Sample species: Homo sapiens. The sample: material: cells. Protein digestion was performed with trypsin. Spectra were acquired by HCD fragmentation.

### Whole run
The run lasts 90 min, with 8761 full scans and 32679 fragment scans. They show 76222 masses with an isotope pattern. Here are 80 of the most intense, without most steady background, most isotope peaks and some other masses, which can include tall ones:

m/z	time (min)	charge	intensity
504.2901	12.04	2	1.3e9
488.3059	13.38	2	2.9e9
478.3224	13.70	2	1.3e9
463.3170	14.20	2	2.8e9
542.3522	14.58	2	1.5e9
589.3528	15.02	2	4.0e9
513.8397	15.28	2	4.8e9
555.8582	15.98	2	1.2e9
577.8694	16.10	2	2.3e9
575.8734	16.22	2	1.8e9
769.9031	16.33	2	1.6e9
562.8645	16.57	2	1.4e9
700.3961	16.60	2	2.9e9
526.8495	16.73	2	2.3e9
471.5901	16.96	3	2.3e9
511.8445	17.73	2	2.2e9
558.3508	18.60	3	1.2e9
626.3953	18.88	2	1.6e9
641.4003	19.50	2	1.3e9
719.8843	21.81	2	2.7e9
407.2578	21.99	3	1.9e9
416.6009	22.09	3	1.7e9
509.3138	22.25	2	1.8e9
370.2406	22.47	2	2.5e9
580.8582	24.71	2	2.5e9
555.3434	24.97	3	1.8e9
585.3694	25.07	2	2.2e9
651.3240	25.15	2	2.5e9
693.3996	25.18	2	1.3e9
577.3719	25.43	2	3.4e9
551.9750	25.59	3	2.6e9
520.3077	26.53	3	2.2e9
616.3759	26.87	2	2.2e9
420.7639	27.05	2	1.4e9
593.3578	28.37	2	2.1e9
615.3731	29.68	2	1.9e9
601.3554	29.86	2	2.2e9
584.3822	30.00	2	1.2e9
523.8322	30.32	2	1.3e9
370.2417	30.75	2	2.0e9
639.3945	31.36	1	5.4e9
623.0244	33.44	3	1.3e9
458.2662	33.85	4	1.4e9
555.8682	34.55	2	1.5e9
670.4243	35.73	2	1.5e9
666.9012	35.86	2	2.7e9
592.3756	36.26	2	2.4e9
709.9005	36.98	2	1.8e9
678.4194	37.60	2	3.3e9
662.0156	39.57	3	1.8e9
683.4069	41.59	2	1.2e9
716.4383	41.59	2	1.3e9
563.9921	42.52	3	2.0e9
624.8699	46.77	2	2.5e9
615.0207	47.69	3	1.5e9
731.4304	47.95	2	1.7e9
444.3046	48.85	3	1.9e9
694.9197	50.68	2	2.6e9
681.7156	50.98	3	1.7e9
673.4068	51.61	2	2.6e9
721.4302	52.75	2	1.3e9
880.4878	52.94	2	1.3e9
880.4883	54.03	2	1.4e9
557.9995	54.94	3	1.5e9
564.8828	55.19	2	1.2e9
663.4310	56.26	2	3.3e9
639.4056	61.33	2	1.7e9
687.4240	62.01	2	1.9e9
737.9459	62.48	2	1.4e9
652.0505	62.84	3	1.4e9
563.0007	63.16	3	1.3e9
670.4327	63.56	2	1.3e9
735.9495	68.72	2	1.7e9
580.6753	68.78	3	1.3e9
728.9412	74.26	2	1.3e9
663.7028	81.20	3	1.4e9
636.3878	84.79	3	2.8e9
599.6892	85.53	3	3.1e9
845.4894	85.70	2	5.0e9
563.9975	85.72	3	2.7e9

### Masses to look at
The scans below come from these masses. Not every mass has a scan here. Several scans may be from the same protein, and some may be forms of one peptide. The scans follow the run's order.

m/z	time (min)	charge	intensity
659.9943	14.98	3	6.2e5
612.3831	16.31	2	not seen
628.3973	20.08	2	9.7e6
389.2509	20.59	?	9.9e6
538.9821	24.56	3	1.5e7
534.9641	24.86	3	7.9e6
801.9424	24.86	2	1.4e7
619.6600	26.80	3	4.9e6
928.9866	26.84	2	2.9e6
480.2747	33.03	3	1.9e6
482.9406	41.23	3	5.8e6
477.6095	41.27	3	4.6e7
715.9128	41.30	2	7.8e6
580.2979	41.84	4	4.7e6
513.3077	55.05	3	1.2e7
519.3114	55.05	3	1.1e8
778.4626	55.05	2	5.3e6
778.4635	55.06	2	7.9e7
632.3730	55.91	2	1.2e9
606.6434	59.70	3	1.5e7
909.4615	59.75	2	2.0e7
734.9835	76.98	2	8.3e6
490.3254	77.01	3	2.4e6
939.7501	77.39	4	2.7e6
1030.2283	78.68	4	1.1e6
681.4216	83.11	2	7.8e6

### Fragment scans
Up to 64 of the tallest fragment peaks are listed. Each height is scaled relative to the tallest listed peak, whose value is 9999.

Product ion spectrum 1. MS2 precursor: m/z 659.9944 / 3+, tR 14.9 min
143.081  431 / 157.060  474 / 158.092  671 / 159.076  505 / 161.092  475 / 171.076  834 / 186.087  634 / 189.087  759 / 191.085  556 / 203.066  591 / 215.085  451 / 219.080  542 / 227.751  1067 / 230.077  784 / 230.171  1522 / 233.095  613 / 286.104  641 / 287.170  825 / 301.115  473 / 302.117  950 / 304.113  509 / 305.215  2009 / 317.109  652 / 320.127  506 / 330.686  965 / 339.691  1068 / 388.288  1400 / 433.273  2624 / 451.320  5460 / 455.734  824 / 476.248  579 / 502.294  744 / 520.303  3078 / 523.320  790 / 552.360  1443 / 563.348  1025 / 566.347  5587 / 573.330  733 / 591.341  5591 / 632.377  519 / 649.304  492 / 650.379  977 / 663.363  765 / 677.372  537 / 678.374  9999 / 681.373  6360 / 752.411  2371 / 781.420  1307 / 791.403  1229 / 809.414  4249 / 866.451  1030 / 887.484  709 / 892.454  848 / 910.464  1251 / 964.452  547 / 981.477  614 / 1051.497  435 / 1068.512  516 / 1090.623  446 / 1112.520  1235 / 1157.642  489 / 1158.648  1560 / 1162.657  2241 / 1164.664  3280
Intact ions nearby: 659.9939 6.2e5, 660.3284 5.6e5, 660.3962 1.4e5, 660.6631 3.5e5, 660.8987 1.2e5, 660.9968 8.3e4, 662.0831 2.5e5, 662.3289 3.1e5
Explained peaks: 158.092 is internal NA-CO; 159.076 is internal SA; 161.092 is internal TS-CO; 171.076 is internal TS-H2O; 186.087 is internal NA; 189.087 is internal TS; 191.085 is internal SM-CO; 203.066 is internal SD; 215.085 is internal MT-H2O; 219.080 is internal SM; 230.077 is internal DN; 233.095 is internal MT; 286.104 is internal TSD-H2O; 301.115 is internal DNA; 302.117 is internal SMT-H2O; 304.113 is internal TSD; 305.215 is cleaved tag; 317.109 is internal SDN; 320.127 is internal SMT; 433.273 is b1; 451.320 is y1; 502.294 is b2-H2O; 520.303 is b2; 563.348 is a3; 566.347 is y2; 573.330 is b3-H2O; 591.341 is b3; 650.379 is a4; 663.363 is y3-H2O; 678.374 is b4; 681.373 is y3; 752.411 is y4; 781.420 is a5; 791.403 is b5-H2O; 809.414 is b5; 866.451 is y5; 892.454 is b6-H2O; 910.464 is b6; 964.452 is y6-NH3; 981.477 is y6; 1068.512 is y7; 1112.520 is b8
Ranked matches:
  [+304.2071]-QSASMTSDNADDK[+304.2071] - near certain

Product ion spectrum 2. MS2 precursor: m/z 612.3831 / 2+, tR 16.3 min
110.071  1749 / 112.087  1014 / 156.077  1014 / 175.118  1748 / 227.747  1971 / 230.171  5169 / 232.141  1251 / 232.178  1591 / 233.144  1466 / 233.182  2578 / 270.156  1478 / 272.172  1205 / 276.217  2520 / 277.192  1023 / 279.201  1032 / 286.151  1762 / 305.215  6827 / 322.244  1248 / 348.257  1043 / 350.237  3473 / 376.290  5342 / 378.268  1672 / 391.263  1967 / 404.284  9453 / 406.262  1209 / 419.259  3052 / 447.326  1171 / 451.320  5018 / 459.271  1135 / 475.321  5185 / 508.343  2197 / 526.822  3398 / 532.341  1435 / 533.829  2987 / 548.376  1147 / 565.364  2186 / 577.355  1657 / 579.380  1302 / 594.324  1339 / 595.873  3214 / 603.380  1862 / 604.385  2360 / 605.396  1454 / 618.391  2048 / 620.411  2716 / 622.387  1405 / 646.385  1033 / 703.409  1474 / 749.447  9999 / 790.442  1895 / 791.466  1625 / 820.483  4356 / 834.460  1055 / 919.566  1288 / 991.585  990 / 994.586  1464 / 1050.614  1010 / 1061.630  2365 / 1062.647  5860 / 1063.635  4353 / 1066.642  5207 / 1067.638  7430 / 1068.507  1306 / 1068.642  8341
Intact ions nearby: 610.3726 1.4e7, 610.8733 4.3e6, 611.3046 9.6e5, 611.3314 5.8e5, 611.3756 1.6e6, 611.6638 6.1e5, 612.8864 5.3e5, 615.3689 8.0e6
Explained peaks: 305.215 is cleaved tag; 376.290 is a1; 404.284 is b1; 447.326 is a2; 451.320 is y1; 475.321 is b2; 508.343 is y2; 565.364 is y3; 603.380 is precursor-H2O++; 749.447 is y5; 820.483 is y6
Ranked matches:
  [+304.2071]-VAPSGGK[+304.2071] - very likely

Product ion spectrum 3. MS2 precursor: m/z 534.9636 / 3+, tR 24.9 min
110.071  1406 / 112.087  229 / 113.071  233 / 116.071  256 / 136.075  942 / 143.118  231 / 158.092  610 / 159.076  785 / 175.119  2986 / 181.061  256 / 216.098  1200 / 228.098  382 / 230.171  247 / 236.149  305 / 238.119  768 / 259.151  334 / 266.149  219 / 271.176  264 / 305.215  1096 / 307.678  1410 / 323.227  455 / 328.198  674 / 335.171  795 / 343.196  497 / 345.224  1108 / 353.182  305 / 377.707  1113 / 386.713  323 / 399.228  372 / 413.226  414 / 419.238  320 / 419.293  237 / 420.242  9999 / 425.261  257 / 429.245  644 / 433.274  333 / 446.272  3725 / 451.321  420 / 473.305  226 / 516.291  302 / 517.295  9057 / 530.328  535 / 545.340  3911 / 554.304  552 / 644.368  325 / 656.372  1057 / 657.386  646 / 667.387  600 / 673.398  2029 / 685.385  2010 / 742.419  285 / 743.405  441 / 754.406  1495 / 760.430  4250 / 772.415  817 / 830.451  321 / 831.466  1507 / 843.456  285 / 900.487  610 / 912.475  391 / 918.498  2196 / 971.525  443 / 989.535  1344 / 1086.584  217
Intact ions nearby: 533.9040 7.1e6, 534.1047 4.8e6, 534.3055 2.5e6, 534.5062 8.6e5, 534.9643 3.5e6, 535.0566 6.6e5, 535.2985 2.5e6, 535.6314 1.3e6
Explained peaks: 112.087 is immonium R-NH3; 158.092 is y1-NH3; 159.076 is internal AS; 175.119 is y1; 216.098 is internal SQ; 266.149 is internal PPA; 271.176 is y2-NH3; 305.215 is cleaved tag; 328.198 is y3-NH3; 345.224 is y3; 353.182 is internal PPAS; 420.242 is b1; 429.245 is y4-NH3; 446.272 is y4; 517.295 is b2; 545.340 is y5; 656.372 is y6-NH3; 657.386 is a4; 673.398 is y6; 685.385 is b4; 742.419 is y7-H2O; 743.405 is y7-NH3; 754.406 is b5-H2O; 760.430 is y7; 772.415 is b5; 831.466 is y8; 843.456 is b6; 900.487 is y9-H2O; 912.475 is b7-H2O; 918.498 is y9; 971.525 is y10-H2O; 989.535 is y10; 1086.584 is y11
Ranked matches:
  [+304.2071]-DPPASASQVTGIR - near certain
Another precursor seems to contribute: [+304.2071]-PQNEYIELHR (3+, m/z 534.96): 425.261 is y3; 530.328 is b2; 554.304 is y4; 644.368 is b3; 667.387 is y5; 830.451 is y6

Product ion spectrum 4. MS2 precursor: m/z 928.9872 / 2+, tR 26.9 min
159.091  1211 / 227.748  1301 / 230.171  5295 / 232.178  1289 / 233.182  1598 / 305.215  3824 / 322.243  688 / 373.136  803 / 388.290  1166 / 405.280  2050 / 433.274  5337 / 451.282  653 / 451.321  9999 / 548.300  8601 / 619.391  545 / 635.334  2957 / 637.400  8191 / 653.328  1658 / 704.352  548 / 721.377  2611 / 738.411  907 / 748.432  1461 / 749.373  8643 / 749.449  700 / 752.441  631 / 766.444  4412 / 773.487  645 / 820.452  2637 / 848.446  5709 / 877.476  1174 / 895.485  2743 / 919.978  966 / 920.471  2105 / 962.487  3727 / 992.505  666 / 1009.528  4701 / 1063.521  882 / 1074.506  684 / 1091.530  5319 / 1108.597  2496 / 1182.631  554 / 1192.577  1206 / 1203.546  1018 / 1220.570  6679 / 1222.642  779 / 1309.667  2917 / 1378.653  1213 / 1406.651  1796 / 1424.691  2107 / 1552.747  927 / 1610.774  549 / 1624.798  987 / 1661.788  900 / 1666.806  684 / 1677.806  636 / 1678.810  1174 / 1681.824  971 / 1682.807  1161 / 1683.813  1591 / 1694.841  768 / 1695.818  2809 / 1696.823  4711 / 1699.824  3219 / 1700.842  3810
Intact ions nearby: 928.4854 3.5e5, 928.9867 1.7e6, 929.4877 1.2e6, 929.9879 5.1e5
Explained peaks: 159.091 is immonium W; 305.215 is cleaved tag; 373.136 is internal NEE; 405.280 is a1; 433.274 is b1; 451.321 is y1; 548.300 is b2; 619.391 is y2-H2O; 635.334 is b3; 637.400 is y2; 721.377 is a4; 748.432 is y3-H2O; 749.373 is b4; 766.444 is y3; 820.452 is a5; 848.446 is b5; 877.476 is y4-H2O; 895.485 is y4; 919.978 is precursor-H2O++; 920.471 is precursor-NH3++; 962.487 is b6; 992.505 is y5-NH3; 1009.528 is y5; 1074.506 is b7-NH3; 1091.530 is b7; 1108.597 is y6; 1192.577 is a8; 1203.546 is b8-NH3; 1220.570 is b8; 1222.642 is y7; 1309.667 is y8; 1378.653 is a9; 1406.651 is b9; 1424.691 is y9
Ranked matches:
  [+304.2071]-QDSNVNEEWK[+304.2071] - near certain

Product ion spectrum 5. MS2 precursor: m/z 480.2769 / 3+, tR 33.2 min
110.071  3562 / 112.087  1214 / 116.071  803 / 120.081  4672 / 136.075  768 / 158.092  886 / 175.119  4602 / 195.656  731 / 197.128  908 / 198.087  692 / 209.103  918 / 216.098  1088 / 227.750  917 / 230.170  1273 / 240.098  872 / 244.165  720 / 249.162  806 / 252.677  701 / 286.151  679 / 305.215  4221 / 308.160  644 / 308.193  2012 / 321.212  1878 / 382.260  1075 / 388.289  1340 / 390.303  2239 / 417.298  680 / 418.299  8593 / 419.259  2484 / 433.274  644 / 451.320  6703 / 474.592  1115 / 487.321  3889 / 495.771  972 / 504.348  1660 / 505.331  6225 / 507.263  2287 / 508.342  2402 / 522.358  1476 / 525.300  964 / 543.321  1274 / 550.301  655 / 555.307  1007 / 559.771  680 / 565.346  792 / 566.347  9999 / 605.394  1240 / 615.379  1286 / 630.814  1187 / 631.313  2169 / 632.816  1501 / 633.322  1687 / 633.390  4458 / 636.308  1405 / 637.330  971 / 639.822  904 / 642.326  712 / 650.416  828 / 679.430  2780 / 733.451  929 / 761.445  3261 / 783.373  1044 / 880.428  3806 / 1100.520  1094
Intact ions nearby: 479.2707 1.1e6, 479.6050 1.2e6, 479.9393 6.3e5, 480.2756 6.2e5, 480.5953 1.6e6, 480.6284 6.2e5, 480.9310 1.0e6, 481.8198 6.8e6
Explained peaks: 112.087 is immonium R-NH3; 158.092 is y1-NH3; 175.119 is y1; 286.151 is y2-NH3; 305.215 is cleaved tag; 390.303 is a1; 418.299 is b1; 474.592 is precursor-NH3+++; 504.348 is a2; 525.300 is b6++; 605.394 is a3; 615.379 is b3-H2O; 633.390 is b3
Ranked matches:
  [+304.2071]-LNTRLM[+15.9949]SQR - toss-up

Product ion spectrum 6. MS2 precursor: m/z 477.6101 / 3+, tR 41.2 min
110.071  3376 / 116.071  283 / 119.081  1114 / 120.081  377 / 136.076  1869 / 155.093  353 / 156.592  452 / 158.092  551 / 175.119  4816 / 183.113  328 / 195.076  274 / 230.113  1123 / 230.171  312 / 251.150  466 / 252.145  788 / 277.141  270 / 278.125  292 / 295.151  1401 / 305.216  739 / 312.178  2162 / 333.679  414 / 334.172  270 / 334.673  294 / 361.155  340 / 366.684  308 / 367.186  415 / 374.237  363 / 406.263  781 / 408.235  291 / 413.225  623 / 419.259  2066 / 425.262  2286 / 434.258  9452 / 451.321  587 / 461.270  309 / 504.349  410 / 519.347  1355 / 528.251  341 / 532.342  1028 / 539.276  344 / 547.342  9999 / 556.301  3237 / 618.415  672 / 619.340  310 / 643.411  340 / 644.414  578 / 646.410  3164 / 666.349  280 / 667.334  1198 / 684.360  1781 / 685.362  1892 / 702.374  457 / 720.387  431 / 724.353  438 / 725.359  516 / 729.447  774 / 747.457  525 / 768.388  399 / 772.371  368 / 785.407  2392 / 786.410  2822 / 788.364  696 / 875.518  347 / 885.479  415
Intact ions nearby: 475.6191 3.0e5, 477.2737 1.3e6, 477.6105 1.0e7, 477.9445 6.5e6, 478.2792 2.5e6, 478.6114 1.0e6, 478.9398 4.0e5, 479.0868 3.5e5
Explained peaks: 110.071 is immonium H; 156.592 is y2++; 158.092 is y1-NH3; 175.119 is y1; 230.113 is internal TQ; 251.150 is internal IH; 295.151 is y2-NH3; 305.216 is cleaved tag; 312.178 is y2; 334.172 is y5-NH3++; 361.155 is internal TQM; 406.263 is a1; 408.235 is y3-NH3; 425.262 is y3; 434.258 is b1; 519.347 is a2; 539.276 is y4-NH3; 547.342 is b2; 556.301 is y4; 618.415 is a3; 646.410 is b3; 667.334 is y5-NH3; 684.360 is y5; 729.447 is b4-H2O; 747.457 is b4; 768.388 is y6-NH3; 785.407 is y6; 875.518 is b5
Ranked matches:
  [+304.2071]-ELVTQMIHR - near certain

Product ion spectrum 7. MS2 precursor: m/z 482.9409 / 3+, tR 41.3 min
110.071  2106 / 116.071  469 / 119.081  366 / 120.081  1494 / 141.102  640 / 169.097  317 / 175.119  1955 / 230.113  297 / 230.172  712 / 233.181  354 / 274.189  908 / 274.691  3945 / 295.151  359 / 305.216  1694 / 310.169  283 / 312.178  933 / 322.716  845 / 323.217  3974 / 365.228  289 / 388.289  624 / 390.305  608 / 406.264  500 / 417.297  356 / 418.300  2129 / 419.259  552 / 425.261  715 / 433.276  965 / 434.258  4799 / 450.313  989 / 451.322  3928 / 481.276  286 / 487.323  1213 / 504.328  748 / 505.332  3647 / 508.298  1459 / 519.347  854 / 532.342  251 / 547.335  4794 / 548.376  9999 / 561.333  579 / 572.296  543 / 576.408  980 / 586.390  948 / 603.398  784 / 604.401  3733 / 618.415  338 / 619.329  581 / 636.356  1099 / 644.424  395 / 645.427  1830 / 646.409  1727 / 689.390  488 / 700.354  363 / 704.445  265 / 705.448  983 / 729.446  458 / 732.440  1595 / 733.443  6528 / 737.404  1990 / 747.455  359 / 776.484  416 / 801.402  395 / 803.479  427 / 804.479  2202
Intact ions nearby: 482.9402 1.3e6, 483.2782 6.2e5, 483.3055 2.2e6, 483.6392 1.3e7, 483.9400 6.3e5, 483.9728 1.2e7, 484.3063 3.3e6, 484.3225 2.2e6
Compared with scan 6, this peptide measures about 15.99 Da heavier. Recurring here: that scan's b1, b2, b3, b4, y1, y2 and y3. Shifted by that mass: that scan's y4 to 572.296, y5 to 700.354, y6 to 801.402.
Explained peaks: 110.071 is immonium H; 175.119 is y1; 295.151 is y2-NH3; 305.216 is cleaved tag; 312.178 is y2; 406.264 is a1; 425.261 is y3; 434.258 is b1; 508.298 is y4-CH4SO; 519.347 is a2; 547.335 is b2; 572.296 is y4; 618.415 is a3; 636.356 is y5-CH4SO; 646.409 is b3; 700.354 is y5; 729.446 is b4-H2O; 737.404 is y6-CH4SO; 747.455 is b4; 801.402 is y6
Ranked matches:
  [+304.2071]-ELVTQM[+15.9949]IHR - near certain

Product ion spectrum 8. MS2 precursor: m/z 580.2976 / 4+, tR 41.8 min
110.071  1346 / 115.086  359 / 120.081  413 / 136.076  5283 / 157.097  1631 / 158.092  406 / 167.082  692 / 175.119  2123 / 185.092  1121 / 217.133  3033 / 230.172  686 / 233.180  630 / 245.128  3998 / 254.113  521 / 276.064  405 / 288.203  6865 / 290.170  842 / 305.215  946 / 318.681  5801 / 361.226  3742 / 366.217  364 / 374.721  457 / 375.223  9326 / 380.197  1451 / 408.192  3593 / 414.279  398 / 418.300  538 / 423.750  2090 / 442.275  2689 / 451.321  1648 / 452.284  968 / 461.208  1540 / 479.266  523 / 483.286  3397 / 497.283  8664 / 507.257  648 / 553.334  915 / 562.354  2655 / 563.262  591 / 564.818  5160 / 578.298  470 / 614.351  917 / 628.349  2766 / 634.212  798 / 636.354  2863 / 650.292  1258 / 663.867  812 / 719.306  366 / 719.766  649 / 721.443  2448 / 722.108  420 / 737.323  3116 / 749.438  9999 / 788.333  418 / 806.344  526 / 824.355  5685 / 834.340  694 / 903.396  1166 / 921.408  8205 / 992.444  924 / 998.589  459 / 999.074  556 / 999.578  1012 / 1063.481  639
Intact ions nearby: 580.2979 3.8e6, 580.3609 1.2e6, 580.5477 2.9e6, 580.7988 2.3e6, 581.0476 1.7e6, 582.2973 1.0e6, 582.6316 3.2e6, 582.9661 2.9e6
Explained peaks: 110.071 is immonium H; 120.081 is immonium F; 136.076 is immonium Y; 157.097 is internal PS-CO; 158.092 is y1-NH3; 167.082 is internal PS-H2O; 175.119 is y1; 185.092 is internal PS; 217.133 is internal PF-CO; 245.128 is internal PF; 276.064 is internal C[+57.0215]D; 288.203 is y2; 290.170 is b2++; 305.215 is cleaved tag; 318.681 is b3++; 366.217 is b4-H2O++; 375.223 is b4++; 408.192 is internal PFY; 414.279 is a1; 423.750 is b5++; 442.275 is b1; 461.208 is y8++; 497.283 is b6++; 507.257 is internal PFYV; 563.262 is y4; 578.298 is internal PFYVA; 628.349 is b8++; 634.212 is internal PSSSC[+57.0215]D; 636.354 is b3; 650.292 is y5; 663.867 is b9++; 719.306 is y6-H2O; 721.443 is a4; 737.323 is y6; 749.438 is b4; 806.344 is y7-H2O; 824.355 is y7; 903.396 is y8-H2O; 921.408 is y8; 992.444 is y9; 1063.481 is y10
Ranked matches:
  [+304.2071]-HHGIPFYVAAPSSSC[+57.0215]DLR - near certain

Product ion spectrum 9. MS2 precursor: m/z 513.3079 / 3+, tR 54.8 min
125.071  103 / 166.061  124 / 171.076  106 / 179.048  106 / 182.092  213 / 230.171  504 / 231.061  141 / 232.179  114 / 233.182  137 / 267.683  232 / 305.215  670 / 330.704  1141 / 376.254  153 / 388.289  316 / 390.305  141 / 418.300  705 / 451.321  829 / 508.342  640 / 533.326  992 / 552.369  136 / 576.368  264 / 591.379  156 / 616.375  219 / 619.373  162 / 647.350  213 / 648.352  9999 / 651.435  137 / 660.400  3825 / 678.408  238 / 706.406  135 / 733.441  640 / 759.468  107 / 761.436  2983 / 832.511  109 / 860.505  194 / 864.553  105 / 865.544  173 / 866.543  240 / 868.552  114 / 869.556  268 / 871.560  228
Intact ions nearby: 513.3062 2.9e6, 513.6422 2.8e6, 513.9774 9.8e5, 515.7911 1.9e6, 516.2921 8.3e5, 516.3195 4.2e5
Explained peaks: 171.076 is internal ST[-18.0106]; 231.061 is internal DD; 305.215 is cleaved tag; 330.704 is y4-H2O++; 390.305 is a1; 418.300 is b1; 451.321 is y1; 508.342 is y2; 533.326 is b2; 591.379 is y3; 648.352 is b3; 660.400 is y4-H2O; 678.408 is y4; 733.441 is a4; 759.468 is y5-H2O; 761.436 is b4; 832.511 is a5; 860.505 is b5
Ranked matches:
  [+304.2071]-LDDLVST[-18.0106]GK[+304.2071] - likely
  [+304.2071]-LDDLVS[-18.0106]TGK[+304.2071] - long shot

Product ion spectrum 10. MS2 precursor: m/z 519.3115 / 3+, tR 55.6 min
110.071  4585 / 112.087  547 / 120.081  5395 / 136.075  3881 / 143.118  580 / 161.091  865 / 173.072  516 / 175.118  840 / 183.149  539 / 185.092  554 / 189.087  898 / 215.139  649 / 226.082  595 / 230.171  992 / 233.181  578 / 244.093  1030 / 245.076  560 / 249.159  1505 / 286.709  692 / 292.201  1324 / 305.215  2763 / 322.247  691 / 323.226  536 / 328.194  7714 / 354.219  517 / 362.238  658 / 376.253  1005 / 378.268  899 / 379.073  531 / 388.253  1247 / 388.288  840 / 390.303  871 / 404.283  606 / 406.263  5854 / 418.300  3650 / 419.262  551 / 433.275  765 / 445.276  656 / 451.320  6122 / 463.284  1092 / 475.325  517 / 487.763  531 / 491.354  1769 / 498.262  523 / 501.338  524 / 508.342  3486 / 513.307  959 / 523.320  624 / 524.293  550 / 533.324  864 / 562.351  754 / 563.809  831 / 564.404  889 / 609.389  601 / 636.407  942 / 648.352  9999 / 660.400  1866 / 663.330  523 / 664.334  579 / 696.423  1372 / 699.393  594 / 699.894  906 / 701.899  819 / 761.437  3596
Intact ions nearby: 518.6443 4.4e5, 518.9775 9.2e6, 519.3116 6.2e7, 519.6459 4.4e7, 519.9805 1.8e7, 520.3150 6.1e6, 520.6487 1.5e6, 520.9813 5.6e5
Explained peaks: 305.215 is cleaved tag; 390.303 is a1; 418.300 is b1; 451.320 is y1; 508.342 is y2; 513.307 is precursor-H2O+++; 533.324 is b2; 609.389 is y3; 648.352 is b3; 696.423 is y4; 761.437 is b4
Ranked matches:
  [+304.2071]-LDDLVSTGK[+304.2071] - near certain

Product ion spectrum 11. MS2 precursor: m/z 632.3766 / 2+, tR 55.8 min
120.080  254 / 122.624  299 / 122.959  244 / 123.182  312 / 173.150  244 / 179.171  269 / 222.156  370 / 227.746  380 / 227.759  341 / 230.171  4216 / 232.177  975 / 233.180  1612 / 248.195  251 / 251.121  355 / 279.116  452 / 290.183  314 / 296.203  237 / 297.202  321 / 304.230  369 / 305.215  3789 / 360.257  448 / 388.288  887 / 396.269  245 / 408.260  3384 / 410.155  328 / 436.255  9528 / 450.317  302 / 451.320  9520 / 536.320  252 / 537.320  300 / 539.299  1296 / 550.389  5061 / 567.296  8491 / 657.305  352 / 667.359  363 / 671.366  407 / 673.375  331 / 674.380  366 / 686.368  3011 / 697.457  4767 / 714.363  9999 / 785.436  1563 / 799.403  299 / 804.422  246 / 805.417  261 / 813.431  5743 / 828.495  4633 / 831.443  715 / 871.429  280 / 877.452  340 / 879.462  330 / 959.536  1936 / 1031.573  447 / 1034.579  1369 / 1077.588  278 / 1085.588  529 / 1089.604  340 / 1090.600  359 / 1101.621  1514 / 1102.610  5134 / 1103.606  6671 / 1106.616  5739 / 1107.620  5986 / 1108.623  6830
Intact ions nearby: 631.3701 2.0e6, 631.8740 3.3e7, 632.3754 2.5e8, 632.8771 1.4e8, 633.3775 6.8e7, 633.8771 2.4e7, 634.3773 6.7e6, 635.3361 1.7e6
Explained peaks: -
Ranked matches: unknown

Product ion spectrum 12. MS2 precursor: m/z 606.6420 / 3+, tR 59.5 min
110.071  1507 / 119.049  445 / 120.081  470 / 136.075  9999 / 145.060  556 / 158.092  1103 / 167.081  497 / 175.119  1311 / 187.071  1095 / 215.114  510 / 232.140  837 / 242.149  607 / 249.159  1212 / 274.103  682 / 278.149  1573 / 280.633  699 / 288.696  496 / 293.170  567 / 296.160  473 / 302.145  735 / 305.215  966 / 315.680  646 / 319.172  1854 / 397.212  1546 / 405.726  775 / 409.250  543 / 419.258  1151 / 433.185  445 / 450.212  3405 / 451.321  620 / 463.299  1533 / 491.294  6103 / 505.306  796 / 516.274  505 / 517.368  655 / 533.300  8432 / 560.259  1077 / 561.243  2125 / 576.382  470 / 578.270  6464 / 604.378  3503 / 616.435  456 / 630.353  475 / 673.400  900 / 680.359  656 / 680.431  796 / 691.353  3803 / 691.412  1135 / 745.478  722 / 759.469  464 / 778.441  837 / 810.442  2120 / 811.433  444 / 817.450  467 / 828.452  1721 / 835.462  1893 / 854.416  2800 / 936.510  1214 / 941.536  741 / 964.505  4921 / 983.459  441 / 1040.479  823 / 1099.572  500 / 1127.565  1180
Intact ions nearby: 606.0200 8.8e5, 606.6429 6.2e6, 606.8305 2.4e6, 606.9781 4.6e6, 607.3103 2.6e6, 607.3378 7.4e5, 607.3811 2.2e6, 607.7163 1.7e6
Explained peaks: 136.075 is immonium Y; 145.060 is internal SG; 158.092 is y1-NH3; 175.119 is y1; 187.071 is internal GE; 215.114 is y2-NH3; 232.140 is y2; 242.149 is internal IQ; 274.103 is internal SGE; 280.633 is y5-H2O++; 302.145 is y3-NH3; 305.215 is cleaved tag; 319.172 is y3; 433.185 is y4-NH3; 450.212 is y4; 463.299 is a1; 491.294 is b1; 560.259 is y5-H2O; 561.243 is y5-NH3; 576.382 is a2; 578.270 is y5; 604.378 is b2; 673.400 is b3-H2O; 691.353 is y6; 691.412 is b3; 778.441 is b4; 817.450 is b5-H2O; 835.462 is b5; 854.416 is y7; 936.510 is a6; 964.505 is b6; 983.459 is y8; 1040.479 is y9; 1099.572 is a7; 1127.565 is b7
Ranked matches:
  [+304.2071]-WISSGEYIQMSGR - near certain

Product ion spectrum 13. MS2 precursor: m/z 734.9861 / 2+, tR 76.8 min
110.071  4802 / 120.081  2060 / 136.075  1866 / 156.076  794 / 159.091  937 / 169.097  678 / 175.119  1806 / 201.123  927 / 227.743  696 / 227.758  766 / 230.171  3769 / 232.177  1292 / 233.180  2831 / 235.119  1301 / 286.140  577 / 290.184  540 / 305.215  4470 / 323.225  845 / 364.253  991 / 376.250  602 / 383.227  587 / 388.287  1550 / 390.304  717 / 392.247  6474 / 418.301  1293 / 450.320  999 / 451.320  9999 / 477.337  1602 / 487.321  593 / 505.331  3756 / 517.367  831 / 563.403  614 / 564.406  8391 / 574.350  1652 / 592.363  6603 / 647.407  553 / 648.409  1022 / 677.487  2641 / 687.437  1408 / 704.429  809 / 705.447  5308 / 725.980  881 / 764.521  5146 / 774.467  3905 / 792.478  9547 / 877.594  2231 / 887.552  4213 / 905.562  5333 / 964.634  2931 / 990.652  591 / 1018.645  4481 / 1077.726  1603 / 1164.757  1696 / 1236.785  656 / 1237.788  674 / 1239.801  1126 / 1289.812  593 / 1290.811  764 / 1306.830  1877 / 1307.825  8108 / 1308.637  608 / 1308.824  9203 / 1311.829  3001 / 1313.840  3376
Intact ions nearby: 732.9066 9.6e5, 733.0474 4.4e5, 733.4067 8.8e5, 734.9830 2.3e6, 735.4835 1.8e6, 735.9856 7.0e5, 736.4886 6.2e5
Explained peaks: 201.123 is internal LS; 305.215 is cleaved tag; 364.253 is a1; 392.247 is b1; 451.320 is y1; 477.337 is a2; 487.321 is b2-H2O; 505.331 is b2; 564.406 is y2; 574.350 is b3-H2O; 592.363 is b3; 677.487 is y3; 687.437 is b4-H2O; 705.447 is b4; 725.980 is precursor-H2O++; 764.521 is y4; 774.467 is b5-H2O; 792.478 is b5; 887.552 is b6-H2O; 905.562 is b6; 964.634 is y6; 990.652 is a7; 1018.645 is b7; 1077.726 is y7
Ranked matches:
  [+304.2071]-SLSLSILK[+304.2071] - near certain

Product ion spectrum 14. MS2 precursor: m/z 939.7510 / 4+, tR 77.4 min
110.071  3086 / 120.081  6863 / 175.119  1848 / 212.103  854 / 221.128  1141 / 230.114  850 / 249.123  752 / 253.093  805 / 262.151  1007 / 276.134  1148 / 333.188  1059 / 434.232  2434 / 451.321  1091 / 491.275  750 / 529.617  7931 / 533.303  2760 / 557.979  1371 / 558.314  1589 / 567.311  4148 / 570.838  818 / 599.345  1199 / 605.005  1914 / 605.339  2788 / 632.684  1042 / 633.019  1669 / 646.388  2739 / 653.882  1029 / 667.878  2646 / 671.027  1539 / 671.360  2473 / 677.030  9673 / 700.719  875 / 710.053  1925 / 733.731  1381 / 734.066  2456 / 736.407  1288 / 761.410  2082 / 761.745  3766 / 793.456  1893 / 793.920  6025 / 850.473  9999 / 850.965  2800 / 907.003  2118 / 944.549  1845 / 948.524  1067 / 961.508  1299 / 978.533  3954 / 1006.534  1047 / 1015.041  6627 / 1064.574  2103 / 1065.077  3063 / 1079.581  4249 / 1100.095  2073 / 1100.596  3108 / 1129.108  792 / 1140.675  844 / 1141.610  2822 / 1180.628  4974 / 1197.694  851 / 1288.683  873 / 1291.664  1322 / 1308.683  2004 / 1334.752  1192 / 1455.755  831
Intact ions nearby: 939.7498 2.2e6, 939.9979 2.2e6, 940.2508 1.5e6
Explained peaks: 110.071 is immonium H; 120.081 is immonium F; 175.119 is y1; 212.103 is internal QT-H2O; 221.128 is internal TF-CO; 230.114 is internal QT; 249.123 is internal TF; 253.093 is internal HD; 262.151 is y2; 276.134 is internal FQ; 333.188 is y3; 434.232 is y4; 491.275 is b11+++; 529.617 is b12+++; 533.303 is y5; 567.311 is b13+++; 570.838 is b8++; 599.345 is b9++; 605.005 is b14+++; 605.339 is b14+++ isotope; 646.388 is y6; 667.878 is b10++; 677.030 is b16+++; 710.053 is b17+++; 733.731 is b18+++; 734.066 is b18+++ isotope; 736.407 is b11++; 793.456 is y7; 793.920 is b12++; 850.473 is y8; 907.003 is b14++; 944.549 is b6; 948.524 is b15-H2O++; 961.508 is y9-NH3; 978.533 is y9; 1006.534 is b16-NH3++; 1015.041 is b16++; 1064.574 is b17++; 1065.077 is b17++ isotope; 1079.581 is y10; 1100.095 is b18++; 1100.596 is b18++ isotope; 1140.675 is b8; 1141.610 is b29+++; 1180.628 is y11; 1197.694 is b9; 1291.664 is y12-NH3; 1308.683 is y12; 1334.752 is b10; 1455.755 is y13
Ranked matches:
  [+304.2071]-RGPESLPVGHHDIITDVATFQTTQGFIVTASR via the M+1 peak - near certain

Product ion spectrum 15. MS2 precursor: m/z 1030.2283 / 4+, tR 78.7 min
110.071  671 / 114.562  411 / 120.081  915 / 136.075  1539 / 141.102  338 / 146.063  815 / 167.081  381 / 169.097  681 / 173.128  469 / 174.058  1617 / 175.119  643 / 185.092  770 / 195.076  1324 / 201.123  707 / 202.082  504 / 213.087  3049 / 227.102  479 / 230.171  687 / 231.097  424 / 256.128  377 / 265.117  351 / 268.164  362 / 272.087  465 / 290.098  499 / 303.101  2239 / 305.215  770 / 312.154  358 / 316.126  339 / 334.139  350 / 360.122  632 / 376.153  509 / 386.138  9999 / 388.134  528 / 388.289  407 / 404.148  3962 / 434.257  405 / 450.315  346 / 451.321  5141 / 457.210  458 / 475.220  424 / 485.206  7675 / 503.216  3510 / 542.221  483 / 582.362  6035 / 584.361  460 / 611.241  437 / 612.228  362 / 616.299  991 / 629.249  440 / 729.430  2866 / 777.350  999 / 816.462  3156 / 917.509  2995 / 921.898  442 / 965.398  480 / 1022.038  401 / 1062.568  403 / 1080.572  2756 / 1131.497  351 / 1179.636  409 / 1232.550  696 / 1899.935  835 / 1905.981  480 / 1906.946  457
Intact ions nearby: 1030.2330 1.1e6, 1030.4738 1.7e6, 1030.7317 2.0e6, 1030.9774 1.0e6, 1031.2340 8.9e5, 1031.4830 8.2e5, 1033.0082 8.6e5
Explained peaks: 110.071 is immonium H; 120.081 is immonium F; 136.075 is immonium Y; 141.102 is internal PA-CO; 146.063 is a1; 167.081 is internal SP-H2O; 169.097 is internal PA; 173.128 is internal TV-CO; 174.058 is b1; 185.092 is internal SP; 201.123 is internal TV; 202.082 is internal SN; 213.087 is internal ET-H2O; 227.102 is internal PE; 231.097 is internal ET; 256.128 is internal SPA; 265.117 is internal YT; 268.164 is internal PAV; 272.087 is internal SSD-H2O; 290.098 is internal SSD; 303.101 is b2; 305.215 is cleaved tag; 316.126 is internal SNN; 376.153 is a3; 386.138 is b3-H2O; 404.148 is b3; 451.321 is y1; 475.220 is a4; 485.206 is b4-H2O; 503.216 is b4; 542.221 is internal PESNN; 582.362 is y2; 616.299 is b5; 629.249 is internal PESNNS; 729.430 is y3; 816.462 is y4; 917.509 is y5; 1062.568 is y6-H2O; 1080.572 is y6; 1179.636 is y7
Ranked matches:
  [+42.0106]-METVISSDSSPAVENEHPQETPESNNSVYTSFMK[+304.2071] - very likely

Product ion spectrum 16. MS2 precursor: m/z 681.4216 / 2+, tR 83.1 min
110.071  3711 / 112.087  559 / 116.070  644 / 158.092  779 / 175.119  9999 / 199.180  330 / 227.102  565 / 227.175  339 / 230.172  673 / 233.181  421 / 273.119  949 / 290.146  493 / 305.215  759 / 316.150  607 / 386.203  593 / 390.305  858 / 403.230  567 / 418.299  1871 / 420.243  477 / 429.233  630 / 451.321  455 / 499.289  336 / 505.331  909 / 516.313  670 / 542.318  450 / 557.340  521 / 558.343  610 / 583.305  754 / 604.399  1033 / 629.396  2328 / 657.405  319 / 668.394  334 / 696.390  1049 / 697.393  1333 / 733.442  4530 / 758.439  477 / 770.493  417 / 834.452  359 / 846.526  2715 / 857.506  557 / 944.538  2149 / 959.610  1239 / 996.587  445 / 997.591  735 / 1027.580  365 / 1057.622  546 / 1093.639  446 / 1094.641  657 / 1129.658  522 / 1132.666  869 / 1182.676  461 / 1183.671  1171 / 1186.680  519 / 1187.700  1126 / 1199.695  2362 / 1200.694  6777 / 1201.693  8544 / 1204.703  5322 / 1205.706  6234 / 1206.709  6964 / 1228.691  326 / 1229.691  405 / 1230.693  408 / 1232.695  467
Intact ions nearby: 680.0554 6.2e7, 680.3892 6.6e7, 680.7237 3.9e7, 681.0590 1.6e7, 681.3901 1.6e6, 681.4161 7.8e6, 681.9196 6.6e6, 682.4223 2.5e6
Explained peaks: 112.087 is immonium R-NH3; 158.092 is y1-NH3; 175.119 is y1; 273.119 is y2-NH3; 290.146 is y2; 305.215 is cleaved tag; 316.150 is internal SVE; 386.203 is y3-NH3; 390.305 is a1; 403.230 is y3; 418.299 is b1; 429.233 is internal SVEI; 499.289 is y4-NH3; 505.331 is b2; 516.313 is y4; 604.399 is b3; 629.396 is y5; 733.442 is b4; 758.439 is y6; 846.526 is b5; 857.506 is y7; 944.538 is y8; 959.610 is b6
Ranked matches:
  [+304.2071]-LSVEILLDR - near certain

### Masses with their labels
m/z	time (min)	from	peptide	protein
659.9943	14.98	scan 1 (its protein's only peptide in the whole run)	[+304.2071]-QSASMTSDNADDK[+304.2071]	ATG4C (rests on one peptide)
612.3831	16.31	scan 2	[+304.2071]-VAPSGGK[+304.2071]	MRI1
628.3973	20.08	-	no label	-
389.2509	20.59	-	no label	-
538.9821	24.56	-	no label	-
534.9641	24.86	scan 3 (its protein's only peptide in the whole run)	[+304.2071]-DPPASASQVTGIR	DNMT1 (rests on one peptide)
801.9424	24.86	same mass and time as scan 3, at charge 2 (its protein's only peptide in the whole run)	[+304.2071]-DPPASASQVTGIR	DNMT1 (rests on one peptide)
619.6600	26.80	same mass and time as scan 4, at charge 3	[+304.2071]-QDSNVNEEWK[+304.2071]	PIK3R4
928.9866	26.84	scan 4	[+304.2071]-QDSNVNEEWK[+304.2071]	PIK3R4
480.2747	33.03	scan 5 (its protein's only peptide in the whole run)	[+304.2071]-LNTRLM[+15.9949]SQR (only a guess)	ARSI, if the peptide is right (rests on one peptide)
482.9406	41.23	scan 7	[+304.2071]-ELVTQM[+15.9949]IHR	PIK3R4
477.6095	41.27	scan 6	[+304.2071]-ELVTQMIHR	PIK3R4
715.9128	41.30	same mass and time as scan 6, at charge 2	[+304.2071]-ELVTQMIHR	PIK3R4
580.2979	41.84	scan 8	[+304.2071]-HHGIPFYVAAPSSSC[+57.0215]DLR	MRI1
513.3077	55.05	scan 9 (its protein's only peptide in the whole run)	[+304.2071]-LDDLVST[-18.0106]GK[+304.2071] (site uncertain)	DDX1 (rests on one peptide)
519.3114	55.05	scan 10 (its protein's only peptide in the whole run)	[+304.2071]-LDDLVSTGK[+304.2071]	DDX1 (rests on one peptide)
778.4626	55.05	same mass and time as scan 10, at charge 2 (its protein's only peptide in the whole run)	[+304.2071]-LDDLVSTGK[+304.2071]	DDX1 (rests on one peptide)
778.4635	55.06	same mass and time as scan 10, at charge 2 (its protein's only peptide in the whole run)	[+304.2071]-LDDLVSTGK[+304.2071]	DDX1 (rests on one peptide)
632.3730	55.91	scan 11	no label	-
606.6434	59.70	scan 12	[+304.2071]-WISSGEYIQMSGR	MTREX
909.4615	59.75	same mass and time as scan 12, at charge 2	[+304.2071]-WISSGEYIQMSGR	MTREX
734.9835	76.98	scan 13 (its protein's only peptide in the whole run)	[+304.2071]-SLSLSILK[+304.2071]	NOM1 (rests on one peptide)
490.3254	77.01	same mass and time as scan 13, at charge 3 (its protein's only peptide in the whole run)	[+304.2071]-SLSLSILK[+304.2071]	NOM1 (rests on one peptide)
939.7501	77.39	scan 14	[+304.2071]-RGPESLPVGHHDIITDVATFQTTQGFIVTASR via the M+1 peak	PIK3R4
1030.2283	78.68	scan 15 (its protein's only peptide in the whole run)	[+42.0106]-METVISSDSSPAVENEHPQETPESNNSVYTSFMK[+304.2071]	PRKAG1 (rests on one peptide)
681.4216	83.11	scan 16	[+304.2071]-LSVEILLDR	PIK3R4

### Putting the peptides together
- Scans 2 and 8: 2 peptides of Methylthioribose-1-phosphate isomerase (MRI1, Q9BV20). These scans cover residues 155-161 and 271-288 of its 369 residues.
- Scans 4, 6, 7, 14 and 16: 4 peptides of Phosphoinositide 3-kinase regulatory subunit 4 (PIK3R4, Q99570). These scans cover residues 288-296, 409-417, 851-860 and 1319-1350 of its 1358 residues.